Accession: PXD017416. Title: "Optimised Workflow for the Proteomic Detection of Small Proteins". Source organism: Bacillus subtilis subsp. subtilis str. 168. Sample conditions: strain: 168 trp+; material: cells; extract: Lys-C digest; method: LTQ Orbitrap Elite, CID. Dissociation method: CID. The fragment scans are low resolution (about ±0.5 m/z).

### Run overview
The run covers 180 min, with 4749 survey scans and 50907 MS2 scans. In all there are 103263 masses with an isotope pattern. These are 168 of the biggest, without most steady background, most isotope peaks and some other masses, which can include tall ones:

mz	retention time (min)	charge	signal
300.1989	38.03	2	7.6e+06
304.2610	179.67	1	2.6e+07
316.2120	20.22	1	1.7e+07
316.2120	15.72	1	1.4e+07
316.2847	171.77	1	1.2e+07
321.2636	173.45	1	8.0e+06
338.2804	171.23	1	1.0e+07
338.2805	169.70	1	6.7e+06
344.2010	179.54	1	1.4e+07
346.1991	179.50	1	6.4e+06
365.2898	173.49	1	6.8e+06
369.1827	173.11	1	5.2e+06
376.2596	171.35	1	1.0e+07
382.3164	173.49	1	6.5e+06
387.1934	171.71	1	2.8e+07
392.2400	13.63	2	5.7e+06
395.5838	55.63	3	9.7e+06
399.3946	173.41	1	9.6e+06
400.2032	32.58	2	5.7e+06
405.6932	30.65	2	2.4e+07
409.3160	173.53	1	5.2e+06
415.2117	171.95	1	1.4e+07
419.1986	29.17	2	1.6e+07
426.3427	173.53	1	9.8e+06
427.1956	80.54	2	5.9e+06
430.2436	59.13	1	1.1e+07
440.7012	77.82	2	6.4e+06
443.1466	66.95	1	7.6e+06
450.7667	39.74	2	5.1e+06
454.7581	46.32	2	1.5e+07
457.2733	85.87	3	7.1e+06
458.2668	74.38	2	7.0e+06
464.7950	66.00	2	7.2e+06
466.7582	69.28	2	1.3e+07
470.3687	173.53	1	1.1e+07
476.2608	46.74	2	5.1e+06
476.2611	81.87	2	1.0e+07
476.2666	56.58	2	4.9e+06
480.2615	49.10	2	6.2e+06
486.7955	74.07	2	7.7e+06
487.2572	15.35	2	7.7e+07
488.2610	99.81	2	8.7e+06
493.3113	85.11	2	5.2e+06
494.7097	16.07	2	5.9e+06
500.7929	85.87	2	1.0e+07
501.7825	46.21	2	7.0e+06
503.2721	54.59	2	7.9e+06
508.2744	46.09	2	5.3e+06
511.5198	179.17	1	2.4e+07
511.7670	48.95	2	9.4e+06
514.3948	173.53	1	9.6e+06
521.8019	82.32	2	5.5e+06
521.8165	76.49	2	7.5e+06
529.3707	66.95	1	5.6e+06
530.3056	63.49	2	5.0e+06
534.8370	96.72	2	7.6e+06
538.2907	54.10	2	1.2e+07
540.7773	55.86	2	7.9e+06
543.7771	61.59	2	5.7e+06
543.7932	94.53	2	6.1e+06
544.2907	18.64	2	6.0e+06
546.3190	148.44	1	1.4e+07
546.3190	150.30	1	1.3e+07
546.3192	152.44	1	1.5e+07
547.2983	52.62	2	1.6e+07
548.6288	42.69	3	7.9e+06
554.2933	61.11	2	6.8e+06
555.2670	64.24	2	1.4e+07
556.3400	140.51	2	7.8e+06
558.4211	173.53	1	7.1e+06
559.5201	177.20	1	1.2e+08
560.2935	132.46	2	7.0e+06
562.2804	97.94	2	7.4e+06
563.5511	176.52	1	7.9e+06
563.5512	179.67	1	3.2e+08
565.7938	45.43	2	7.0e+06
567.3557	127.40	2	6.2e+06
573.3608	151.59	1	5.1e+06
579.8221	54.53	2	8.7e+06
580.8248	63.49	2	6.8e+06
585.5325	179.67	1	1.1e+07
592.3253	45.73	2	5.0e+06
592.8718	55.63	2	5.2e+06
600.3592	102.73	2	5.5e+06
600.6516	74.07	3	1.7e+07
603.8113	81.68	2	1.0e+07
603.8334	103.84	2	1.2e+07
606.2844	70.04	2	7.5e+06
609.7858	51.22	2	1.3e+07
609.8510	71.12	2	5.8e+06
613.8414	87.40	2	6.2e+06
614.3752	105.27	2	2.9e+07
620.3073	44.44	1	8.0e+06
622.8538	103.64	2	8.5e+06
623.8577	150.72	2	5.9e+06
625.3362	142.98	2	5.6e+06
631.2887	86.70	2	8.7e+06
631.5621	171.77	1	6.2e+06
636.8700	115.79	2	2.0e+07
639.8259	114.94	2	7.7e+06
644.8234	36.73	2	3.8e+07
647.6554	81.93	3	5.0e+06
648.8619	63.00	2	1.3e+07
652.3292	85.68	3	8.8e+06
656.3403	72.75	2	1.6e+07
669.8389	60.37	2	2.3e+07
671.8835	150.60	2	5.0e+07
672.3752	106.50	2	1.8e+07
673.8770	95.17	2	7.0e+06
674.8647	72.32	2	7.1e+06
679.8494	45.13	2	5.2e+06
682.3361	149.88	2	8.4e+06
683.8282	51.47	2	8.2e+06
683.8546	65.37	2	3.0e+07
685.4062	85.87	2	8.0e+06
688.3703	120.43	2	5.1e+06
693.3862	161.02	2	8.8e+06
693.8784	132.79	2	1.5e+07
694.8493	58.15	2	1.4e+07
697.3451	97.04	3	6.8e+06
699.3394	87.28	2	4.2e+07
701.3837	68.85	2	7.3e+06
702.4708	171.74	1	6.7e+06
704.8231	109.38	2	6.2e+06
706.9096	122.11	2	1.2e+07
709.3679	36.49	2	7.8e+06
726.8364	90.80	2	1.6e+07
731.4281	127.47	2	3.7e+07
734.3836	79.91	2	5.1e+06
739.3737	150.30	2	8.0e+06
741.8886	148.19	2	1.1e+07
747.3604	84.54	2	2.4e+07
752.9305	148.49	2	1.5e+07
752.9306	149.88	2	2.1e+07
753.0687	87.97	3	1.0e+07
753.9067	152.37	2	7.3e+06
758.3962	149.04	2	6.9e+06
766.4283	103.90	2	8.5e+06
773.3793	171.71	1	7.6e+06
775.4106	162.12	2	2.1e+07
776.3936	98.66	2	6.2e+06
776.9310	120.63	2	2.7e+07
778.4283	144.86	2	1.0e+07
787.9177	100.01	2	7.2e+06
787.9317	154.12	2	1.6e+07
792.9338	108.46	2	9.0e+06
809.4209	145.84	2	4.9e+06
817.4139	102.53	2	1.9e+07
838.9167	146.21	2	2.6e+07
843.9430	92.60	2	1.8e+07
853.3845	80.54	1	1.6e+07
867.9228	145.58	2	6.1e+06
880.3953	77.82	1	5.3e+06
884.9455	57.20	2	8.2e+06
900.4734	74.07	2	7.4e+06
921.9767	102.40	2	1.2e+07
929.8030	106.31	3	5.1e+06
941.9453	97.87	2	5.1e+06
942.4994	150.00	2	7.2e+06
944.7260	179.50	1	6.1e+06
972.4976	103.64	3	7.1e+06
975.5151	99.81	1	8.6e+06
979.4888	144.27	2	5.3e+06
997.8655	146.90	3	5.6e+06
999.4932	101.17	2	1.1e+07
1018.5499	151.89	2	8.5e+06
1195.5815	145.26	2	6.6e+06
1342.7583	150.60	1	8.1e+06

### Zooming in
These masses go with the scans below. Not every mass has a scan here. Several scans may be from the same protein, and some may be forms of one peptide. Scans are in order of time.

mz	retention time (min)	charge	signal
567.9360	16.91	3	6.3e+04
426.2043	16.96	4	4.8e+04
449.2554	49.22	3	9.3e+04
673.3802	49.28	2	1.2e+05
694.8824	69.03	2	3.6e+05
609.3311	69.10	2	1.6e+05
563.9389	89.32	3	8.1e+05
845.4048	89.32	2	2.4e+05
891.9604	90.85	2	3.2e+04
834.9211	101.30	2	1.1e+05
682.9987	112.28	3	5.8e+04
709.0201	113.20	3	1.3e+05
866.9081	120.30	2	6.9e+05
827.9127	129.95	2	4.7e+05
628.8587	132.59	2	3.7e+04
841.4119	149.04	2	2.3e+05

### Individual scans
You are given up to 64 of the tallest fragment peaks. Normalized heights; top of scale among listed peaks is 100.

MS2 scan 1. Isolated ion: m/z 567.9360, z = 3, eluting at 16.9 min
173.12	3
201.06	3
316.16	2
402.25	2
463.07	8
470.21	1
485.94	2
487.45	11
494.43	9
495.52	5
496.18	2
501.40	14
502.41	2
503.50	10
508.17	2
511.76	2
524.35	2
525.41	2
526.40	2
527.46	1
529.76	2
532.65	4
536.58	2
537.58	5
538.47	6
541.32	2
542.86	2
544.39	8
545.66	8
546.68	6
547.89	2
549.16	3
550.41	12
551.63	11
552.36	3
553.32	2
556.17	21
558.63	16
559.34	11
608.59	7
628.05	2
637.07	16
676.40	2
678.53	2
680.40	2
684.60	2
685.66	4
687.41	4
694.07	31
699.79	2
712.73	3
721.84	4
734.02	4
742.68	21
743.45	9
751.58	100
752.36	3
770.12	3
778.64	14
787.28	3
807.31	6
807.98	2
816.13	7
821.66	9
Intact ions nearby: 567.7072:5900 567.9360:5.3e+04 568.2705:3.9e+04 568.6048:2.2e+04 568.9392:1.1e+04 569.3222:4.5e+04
Candidates:
1. AEDNGIEHRGQFSNK	99%
Peak labels:
a(2): 173.12
b(2): 201.06
b(3): 316.16
y(12)+++: 463.07
y(8)++: 487.45
y(13)+++: 501.40
y(14)+++: 544.39
y(10)++: 608.59
y(11)++: 637.07
y(12)++: 694.07
y(13)++: 751.58
b(14)++: 778.64
y(14)++: 816.13

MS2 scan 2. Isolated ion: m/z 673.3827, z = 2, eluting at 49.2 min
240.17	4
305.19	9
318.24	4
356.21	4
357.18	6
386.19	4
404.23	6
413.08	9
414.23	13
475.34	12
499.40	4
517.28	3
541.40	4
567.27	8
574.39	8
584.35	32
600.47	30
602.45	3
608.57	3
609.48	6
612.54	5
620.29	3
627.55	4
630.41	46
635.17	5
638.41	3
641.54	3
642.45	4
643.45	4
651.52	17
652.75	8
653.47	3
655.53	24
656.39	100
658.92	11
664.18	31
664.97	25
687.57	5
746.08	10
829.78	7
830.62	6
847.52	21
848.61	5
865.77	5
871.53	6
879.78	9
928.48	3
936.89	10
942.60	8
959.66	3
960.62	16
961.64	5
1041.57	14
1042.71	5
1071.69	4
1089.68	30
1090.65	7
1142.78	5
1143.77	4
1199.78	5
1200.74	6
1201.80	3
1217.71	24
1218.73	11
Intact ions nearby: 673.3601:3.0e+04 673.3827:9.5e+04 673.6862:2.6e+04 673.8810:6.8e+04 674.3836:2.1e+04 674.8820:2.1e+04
Candidates:
1. KQEIC(cam)IVAVTGK	90%
Peak labels:
b(2)-NH3: 240.17
y(3): 305.19
y(4): 404.23
y(5): 475.34
b(4): 499.40
y(6): 574.39
b(11)++ or y(11)-H2O++: 600.47
y(11)++: 609.48
b(5)-NH3: 642.45
p-H2O++: 664.18
y(7): 687.57
y(8): 847.52
y(8) isotope: 848.61
b(7): 871.53
y(9): 960.62
y(9) isotope: 961.64
b(9): 1041.57
b(9) isotope: 1042.71
y(10)-H2O: 1071.69
y(10): 1089.68
y(10) isotope: 1090.65
b(10): 1142.78
b(10) isotope: 1143.77
y(11)-NH3: 1200.74
y(11)-NH3 isotope: 1201.80
y(11): 1217.71
y(11) isotope: 1218.73

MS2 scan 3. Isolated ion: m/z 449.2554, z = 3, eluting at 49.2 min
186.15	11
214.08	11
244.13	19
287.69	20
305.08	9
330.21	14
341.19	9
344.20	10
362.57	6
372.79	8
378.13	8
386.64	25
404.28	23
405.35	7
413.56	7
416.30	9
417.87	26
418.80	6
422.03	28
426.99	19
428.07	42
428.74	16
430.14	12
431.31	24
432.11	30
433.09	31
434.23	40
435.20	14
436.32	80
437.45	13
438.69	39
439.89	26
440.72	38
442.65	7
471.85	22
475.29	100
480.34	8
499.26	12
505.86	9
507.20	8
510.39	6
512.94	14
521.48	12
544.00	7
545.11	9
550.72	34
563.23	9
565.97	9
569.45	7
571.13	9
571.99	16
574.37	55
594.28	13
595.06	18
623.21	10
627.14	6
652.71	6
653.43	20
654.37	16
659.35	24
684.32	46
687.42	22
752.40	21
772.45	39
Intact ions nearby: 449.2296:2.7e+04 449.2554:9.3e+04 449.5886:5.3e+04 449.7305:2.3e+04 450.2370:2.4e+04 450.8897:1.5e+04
Same neutral mass as scan 2, in a different charge state and at about the same time. Shared peaks include scan 2's b(4), y(3), y(4), y(5), y(6) and y(7).
Candidates:
1. KQEIC(cam)IVAVTGK	99%
Peak labels:
y(2)-H2O: 186.15
y(6)++: 287.69
y(3): 305.08
b(5)++: 330.21
y(7)++: 344.20
b(6)++: 386.64
y(4): 404.28
y(4) isotope: 405.35
b(7)++: 436.32
b(8)++ or y(9)-H2O++: 471.85
y(5): 475.29
b(4): 499.26
b(9)++: 521.48
b(10)++: 571.99
y(6): 574.37
b(5): 659.35
y(7): 687.42
b(6): 772.45

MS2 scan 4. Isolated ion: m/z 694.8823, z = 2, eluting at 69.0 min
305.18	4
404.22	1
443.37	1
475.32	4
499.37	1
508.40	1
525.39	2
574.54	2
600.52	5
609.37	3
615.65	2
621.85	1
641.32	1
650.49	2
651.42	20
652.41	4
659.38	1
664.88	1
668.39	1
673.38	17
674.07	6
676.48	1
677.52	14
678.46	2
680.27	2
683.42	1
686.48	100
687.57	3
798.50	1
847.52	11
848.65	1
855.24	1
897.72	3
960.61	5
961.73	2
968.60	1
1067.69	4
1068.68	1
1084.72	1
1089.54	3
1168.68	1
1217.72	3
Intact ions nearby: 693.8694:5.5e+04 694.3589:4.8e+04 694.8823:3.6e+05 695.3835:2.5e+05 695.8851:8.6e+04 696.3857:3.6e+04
Relative to scan 2, this peptide measures about 43.00 Da heavier. Shared peaks include that scan's y(3), y(5), y(6), y(8), y(9), y(10), y(11) and y(11)++.
Candidates:
1. (carb)-KQEIC(cam)IVAVTGK	85%
2. K(carb)QEIC(cam)IVAVTGK	5%
Peak labels under the best match:
y(3): 305.18
y(5): 475.32
y(6): 574.54
y(11)-H2O++: 600.52
y(11)++: 609.37
y(8): 847.52
y(8) isotope: 848.65
y(9): 960.61
y(9) isotope: 961.73
b(9)-NH3: 1067.69
b(9)-NH3 isotope: 1068.68
y(10): 1089.54
y(11): 1217.72

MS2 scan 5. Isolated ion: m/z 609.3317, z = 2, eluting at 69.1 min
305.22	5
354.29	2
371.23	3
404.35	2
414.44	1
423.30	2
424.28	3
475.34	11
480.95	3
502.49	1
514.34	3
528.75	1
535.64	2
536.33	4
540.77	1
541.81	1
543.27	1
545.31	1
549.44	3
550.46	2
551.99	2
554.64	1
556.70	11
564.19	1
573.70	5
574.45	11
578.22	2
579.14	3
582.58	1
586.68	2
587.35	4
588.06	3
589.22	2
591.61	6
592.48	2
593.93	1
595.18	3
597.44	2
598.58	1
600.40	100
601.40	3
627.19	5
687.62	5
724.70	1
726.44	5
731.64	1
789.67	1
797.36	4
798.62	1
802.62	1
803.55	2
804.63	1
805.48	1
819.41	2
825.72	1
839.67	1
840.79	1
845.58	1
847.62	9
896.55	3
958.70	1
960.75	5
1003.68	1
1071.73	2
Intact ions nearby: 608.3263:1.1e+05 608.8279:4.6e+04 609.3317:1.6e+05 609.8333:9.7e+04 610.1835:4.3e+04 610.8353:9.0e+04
Compared with scan 3, this peptide measures about 128.10 Da lighter. The peaks in common include scan 3's y(3), y(4), y(5), y(6) and y(7). Moved by the same mass: that scan's b(4) to 371.23 (b(3) here).
Candidates:
1. QEIC(cam)IVAVTGK	99%
Peak labels:
y(3): 305.22
b(3)-NH3: 354.29
b(3): 371.23
y(4): 404.35
y(8)++: 424.28
y(5): 475.34
y(9)++: 480.95
b(4)-NH3: 514.34
y(6): 574.45
p-H2O++: 600.40
y(7): 687.62
b(6)-NH3: 726.44
b(7)-NH3: 797.36
y(8): 847.62
b(8)-NH3: 896.55
y(9): 960.75

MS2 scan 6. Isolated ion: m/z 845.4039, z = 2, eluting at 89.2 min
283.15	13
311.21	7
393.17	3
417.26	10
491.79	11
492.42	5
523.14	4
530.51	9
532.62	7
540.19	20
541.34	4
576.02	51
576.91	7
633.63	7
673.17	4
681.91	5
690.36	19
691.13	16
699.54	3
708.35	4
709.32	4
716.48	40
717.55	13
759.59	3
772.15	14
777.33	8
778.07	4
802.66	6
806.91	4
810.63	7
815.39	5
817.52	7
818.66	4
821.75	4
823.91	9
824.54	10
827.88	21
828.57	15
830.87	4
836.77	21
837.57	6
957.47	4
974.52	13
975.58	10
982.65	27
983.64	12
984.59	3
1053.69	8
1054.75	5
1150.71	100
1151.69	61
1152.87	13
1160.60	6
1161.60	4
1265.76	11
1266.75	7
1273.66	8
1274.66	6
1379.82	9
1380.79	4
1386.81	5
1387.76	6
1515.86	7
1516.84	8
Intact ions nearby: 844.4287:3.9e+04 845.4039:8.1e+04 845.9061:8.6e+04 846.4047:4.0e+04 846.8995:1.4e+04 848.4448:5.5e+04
Candidates:
1. FYNDPAHEWILER	99%
Peak labels:
a(2): 283.15
b(2): 311.21
y(3): 417.26
y(7)++: 491.79
y(4): 530.51
b(4): 540.19
b(4) isotope: 541.34
y(9)++: 576.02
y(10)++: 633.63
b(6)-H2O: 690.36
y(5)-NH3: 699.54
b(6): 708.35
y(5): 716.48
y(5) isotope: 717.55
y(12)++: 772.15
a(7): 817.52
y(6)-NH3: 828.57
p-H2O++: 836.77
b(8)-NH3: 957.47
b(8): 974.52
b(8) isotope: 975.58
y(7): 982.65
y(7) isotope: 983.64
y(8): 1053.69
y(8) isotope: 1054.75
y(9): 1150.71
y(9) isotope: 1151.69
b(9): 1160.60
b(9) isotope: 1161.60
y(10): 1265.76
y(10) isotope: 1266.75
b(10): 1273.66
b(10) isotope: 1274.66
y(11): 1379.82
y(11) isotope: 1380.79
b(11): 1386.81
b(12): 1515.86

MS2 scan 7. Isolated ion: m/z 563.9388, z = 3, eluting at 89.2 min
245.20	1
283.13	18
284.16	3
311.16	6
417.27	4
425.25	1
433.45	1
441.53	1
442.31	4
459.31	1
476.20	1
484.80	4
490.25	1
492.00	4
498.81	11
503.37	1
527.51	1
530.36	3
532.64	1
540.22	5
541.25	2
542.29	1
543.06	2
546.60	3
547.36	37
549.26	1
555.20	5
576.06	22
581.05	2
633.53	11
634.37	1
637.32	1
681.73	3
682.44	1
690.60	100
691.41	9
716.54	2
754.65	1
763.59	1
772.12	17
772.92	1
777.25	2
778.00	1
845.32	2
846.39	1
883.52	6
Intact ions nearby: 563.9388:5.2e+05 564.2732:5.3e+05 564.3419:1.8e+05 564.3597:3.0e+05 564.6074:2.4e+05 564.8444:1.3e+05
Same neutral mass as scan 6, in a different charge state and at about the same time. Shared peaks include that scan's b(4), y(3), y(4), y(5), y(7)++, y(9)++, y(10)++ and y(12)++.
Candidates:
1. FYNDPAHEWILER	99%
Peak labels:
a(2): 283.13
b(2): 311.16
y(3): 417.27
y(7)++: 492.00
y(4): 530.36
b(4): 540.22
y(9)++: 576.06
y(10)++: 633.53
y(11)++: 690.60
y(5): 716.54
y(12)++: 772.12

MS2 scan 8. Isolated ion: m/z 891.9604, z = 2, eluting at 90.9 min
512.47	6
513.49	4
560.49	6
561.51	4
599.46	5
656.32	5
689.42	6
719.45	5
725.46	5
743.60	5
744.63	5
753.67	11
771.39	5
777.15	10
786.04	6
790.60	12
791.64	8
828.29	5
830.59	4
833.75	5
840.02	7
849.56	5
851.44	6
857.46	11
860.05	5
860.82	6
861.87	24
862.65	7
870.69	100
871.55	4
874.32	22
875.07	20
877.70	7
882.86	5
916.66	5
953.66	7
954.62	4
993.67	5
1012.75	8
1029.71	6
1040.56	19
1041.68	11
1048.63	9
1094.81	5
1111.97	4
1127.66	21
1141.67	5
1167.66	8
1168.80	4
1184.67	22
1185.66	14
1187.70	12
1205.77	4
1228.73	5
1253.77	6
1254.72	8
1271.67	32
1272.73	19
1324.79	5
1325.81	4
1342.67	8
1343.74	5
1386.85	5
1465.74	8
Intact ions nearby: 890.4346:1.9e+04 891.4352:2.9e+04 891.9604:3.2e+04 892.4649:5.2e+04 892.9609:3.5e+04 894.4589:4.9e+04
Candidates:
1. VLDLASGSSYTEELK(carb)K	90%
Peak labels:
y(4): 560.49
b(6): 599.46
b(7): 656.32
y(5): 689.42
b(8)-H2O: 725.46
y(14)-H2O++: 777.15
y(14)++: 786.04
y(6): 790.60
y(6) isotope: 791.64
b(9): 830.59
y(7): 953.66
y(7) isotope: 954.62
b(10): 993.67
y(8): 1040.56
y(8) isotope: 1041.68
y(9): 1127.66
y(10)-NH3: 1167.66
y(10)-NH3 isotope: 1168.80
y(10): 1184.67
y(10) isotope: 1185.66
y(11)-NH3: 1254.72
y(11): 1271.67
y(11) isotope: 1272.73
y(12): 1342.67
y(12) isotope: 1343.74
b(14): 1465.74

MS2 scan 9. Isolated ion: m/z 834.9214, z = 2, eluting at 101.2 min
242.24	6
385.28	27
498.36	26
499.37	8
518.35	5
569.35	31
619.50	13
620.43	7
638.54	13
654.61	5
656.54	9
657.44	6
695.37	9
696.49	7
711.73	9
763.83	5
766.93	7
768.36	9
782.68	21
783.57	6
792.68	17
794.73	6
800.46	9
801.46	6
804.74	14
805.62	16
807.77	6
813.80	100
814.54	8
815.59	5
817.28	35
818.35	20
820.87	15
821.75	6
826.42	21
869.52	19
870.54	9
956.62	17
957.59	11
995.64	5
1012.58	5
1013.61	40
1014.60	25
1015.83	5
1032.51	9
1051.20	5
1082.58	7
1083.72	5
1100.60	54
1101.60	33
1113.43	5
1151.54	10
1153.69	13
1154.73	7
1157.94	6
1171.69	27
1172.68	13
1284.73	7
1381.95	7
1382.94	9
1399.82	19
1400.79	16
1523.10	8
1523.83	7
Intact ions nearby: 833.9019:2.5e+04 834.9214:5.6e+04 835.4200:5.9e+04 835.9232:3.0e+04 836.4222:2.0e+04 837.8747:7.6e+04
Candidates:
1. (cam)-VLDLASGSSYTEELK	70%
2. another sequence or form	30%
Peak labels:
b(3): 385.28
b(4): 498.36
b(4) isotope: 499.37
y(4): 518.35
b(5): 569.35
y(5): 619.50
b(6)-H2O: 638.54
b(6): 656.54
b(8): 800.46
b(8) isotope: 801.46
y(7): 869.52
y(7) isotope: 870.54
y(8): 956.62
y(8) isotope: 957.59
y(9)-H2O: 995.64
y(9): 1013.61
y(9) isotope: 1014.60
y(10)-H2O: 1082.58
y(10)-H2O isotope: 1083.72
y(10): 1100.60
y(10) isotope: 1101.60
b(11): 1151.54
y(11)-H2O: 1153.69
y(11): 1171.69
y(11) isotope: 1172.68
y(12): 1284.73
y(13): 1399.82
y(13) isotope: 1400.79

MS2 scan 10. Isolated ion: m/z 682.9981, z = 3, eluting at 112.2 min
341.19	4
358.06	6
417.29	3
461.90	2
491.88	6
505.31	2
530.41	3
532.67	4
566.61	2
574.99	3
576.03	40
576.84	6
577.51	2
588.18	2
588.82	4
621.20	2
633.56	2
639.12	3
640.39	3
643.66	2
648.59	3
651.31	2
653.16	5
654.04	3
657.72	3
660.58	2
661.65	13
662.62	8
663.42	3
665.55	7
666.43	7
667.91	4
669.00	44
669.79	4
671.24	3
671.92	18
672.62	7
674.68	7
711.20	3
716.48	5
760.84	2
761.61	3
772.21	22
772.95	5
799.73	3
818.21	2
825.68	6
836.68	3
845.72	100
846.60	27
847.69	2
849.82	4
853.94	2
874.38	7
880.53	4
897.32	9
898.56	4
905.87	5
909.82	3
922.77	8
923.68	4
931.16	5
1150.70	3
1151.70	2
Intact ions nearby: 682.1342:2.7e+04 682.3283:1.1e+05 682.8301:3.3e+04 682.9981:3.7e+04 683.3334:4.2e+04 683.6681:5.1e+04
Against scan 7, this peptide measures about 357.18 Da heavier. Recurring here: that scan's y(3), y(4), y(5), y(7)++, y(9)++ and y(12)++. Moved by the same mass: scan 7's b(4) to 897.32 (b(6) here).
Candidates:
1. (carb)-WKFYNDPAHEWILER	70%
2. WK(carb)FYNDPAHEWILER	15%
Peak labels under the best match:
b(2): 358.06
y(3): 417.29
y(7)++: 491.88
b(3): 505.31
y(4): 530.41
y(9)++: 576.03
y(5): 716.48
y(12)++: 772.21
y(13)++: 845.72
b(6): 897.32

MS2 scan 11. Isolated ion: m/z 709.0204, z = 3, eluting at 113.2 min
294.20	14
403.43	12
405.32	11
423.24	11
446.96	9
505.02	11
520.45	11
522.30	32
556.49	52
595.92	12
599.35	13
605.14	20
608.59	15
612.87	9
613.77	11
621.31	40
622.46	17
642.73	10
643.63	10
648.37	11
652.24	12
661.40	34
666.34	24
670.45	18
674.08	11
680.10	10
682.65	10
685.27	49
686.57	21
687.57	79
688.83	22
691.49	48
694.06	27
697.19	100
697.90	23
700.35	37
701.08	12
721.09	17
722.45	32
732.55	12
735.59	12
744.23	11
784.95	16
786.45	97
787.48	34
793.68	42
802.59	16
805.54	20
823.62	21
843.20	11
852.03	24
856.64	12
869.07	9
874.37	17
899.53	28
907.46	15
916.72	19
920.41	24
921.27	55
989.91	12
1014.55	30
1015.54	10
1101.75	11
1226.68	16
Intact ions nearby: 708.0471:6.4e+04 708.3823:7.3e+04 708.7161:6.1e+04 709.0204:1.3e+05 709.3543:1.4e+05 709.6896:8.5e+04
Candidates:
1. (carb)-LVHEVTTSNSDLTYVEFK	75%
2. another sequence or form	25%
Peak labels:
y(2): 294.20
y(3): 423.24
y(4) or b(4): 522.30
b(10)++: 556.49
y(10)++: 608.59
b(11)++: 613.77
b(5): 621.31
b(5) isotope: 622.46
b(12)-H2O++: 661.40
b(12)++: 670.45
y(5): 685.27
b(13)++: 721.09
b(6): 722.45
y(6): 786.45
y(6) isotope: 787.48
y(14)++ or b(14)++: 802.59
b(15)++: 852.03
y(7): 899.53
b(16)-H2O++: 907.46
b(16)++: 916.72
b(17)++: 989.91
y(8): 1014.55
y(8) isotope: 1015.54
b(11): 1226.68

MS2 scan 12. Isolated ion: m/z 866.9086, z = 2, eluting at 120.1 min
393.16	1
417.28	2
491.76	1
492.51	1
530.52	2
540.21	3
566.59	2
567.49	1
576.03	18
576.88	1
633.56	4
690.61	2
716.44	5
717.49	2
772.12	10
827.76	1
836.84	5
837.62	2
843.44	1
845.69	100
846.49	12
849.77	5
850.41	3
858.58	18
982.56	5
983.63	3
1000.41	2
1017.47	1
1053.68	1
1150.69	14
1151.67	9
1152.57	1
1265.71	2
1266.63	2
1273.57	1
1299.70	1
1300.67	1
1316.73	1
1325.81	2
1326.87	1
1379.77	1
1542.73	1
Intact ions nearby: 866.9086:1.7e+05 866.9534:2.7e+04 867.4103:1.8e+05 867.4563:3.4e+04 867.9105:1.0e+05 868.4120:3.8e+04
Against scan 7, this peptide measures about 43.01 Da heavier. The peaks in common include scan 7's y(3), y(5), y(9)++, y(10)++, y(11)++ and y(12)++.
Candidates:
1. (carb)-FYNDPAHEWILER	85%
2. another sequence or form	15%
Peak labels:
y(3): 417.28
y(9)++: 576.03
y(10)++: 633.56
y(11)++: 690.61
y(5): 716.44
y(5) isotope: 717.49
y(12)++: 772.12
y(6): 845.69
y(7): 982.56
y(7) isotope: 983.63
b(8): 1017.47
y(9): 1150.69
y(9) isotope: 1151.67

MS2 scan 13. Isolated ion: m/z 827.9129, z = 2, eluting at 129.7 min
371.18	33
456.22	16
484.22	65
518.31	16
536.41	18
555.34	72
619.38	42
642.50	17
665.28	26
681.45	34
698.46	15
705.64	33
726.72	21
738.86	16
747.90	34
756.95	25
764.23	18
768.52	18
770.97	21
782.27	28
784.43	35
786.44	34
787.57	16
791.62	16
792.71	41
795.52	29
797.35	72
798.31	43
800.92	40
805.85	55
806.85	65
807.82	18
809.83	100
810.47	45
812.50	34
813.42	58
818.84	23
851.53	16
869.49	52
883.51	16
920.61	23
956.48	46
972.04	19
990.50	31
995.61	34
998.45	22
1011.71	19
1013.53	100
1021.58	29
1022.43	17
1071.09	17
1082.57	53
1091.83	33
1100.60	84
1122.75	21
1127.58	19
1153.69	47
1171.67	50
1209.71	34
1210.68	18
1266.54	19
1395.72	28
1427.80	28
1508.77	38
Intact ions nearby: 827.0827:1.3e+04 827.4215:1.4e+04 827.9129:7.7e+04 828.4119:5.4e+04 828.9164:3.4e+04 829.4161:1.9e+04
Candidates:
1. (carb)-VLDLASGSSYTEELK	90%
Peak labels:
b(3): 371.18
b(4): 484.22
y(4): 518.31
b(5): 555.34
y(5): 619.38
b(6): 642.50
b(7)-H2O: 681.45
y(14)++: 756.95
b(8)-H2O: 768.52
b(8): 786.44
b(8) isotope: 787.57
p-H2O++: 818.84
y(7)-H2O: 851.53
y(7): 869.49
y(8): 956.48
y(9): 1013.53
y(10): 1100.60
y(11): 1171.67
b(12): 1266.54
b(13): 1395.72
b(14): 1508.77

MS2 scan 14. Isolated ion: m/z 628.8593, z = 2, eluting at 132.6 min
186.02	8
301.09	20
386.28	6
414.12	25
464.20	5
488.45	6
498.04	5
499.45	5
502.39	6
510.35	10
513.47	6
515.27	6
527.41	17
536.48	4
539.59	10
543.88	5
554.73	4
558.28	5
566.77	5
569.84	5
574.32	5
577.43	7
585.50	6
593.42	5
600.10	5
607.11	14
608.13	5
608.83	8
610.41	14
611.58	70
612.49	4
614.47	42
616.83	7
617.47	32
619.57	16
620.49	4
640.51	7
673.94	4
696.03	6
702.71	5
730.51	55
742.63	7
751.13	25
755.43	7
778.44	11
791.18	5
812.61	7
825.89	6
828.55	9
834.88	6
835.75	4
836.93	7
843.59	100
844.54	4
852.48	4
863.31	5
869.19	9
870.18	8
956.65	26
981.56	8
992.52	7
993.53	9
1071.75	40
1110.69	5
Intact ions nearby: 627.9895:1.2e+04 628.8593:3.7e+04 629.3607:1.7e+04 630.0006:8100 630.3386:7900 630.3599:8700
Candidates:
1. NADIILDILEK	99%
Peak labels:
b(2): 186.02
b(3): 301.09
a(4): 386.28
b(4): 414.12
y(4): 502.39
b(5)-NH3: 510.35
b(5): 527.41
y(9)++: 536.48
y(5): 617.47
b(6): 640.51
y(6): 730.51
b(7): 755.43
y(7): 843.59
y(7) isotope: 844.54
y(8): 956.65
b(9): 981.56
y(9): 1071.75
b(10): 1110.69

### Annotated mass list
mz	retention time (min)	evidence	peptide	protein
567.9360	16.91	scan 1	AEDNGIEHRGQFSNK	iolB
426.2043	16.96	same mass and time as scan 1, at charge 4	AEDNGIEHRGQFSNK	iolB
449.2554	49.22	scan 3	KQEIC(cam)IVAVTGK	iolB
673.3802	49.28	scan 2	KQEIC(cam)IVAVTGK	iolB
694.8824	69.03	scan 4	(carb)-KQEIC(cam)IVAVTGK (site uncertain)	iolB
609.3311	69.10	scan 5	QEIC(cam)IVAVTGK	iolB
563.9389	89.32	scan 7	FYNDPAHEWILER	iolB
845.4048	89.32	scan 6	FYNDPAHEWILER	iolB
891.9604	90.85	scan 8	VLDLASGSSYTEELK(carb)K	iolB
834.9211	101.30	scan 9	(cam)-VLDLASGSSYTEELK (uncertain)	iolB, if the peptide is right
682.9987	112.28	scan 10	(carb)-WKFYNDPAHEWILER (site uncertain)	iolB
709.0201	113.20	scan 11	(carb)-LVHEVTTSNSDLTYVEFK (uncertain)	iolB, if the peptide is right
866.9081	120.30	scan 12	(carb)-FYNDPAHEWILER	iolB
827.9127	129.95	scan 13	(carb)-VLDLASGSSYTEELK	iolB
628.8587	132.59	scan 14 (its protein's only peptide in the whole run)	NADIILDILEK	ppsE (rests on one peptide)
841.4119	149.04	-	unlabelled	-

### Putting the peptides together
- Scans 1, 2, 3, 4, 5, 6, 7, 8, 10, 12 and 13: 7 peptides of 5-deoxy-glucuronate isomerase (iolB, P42413). These scans cover residues 37-63, 127-141 and 257-271 of its 271 residues. Scans 9 and 11 may belong here too.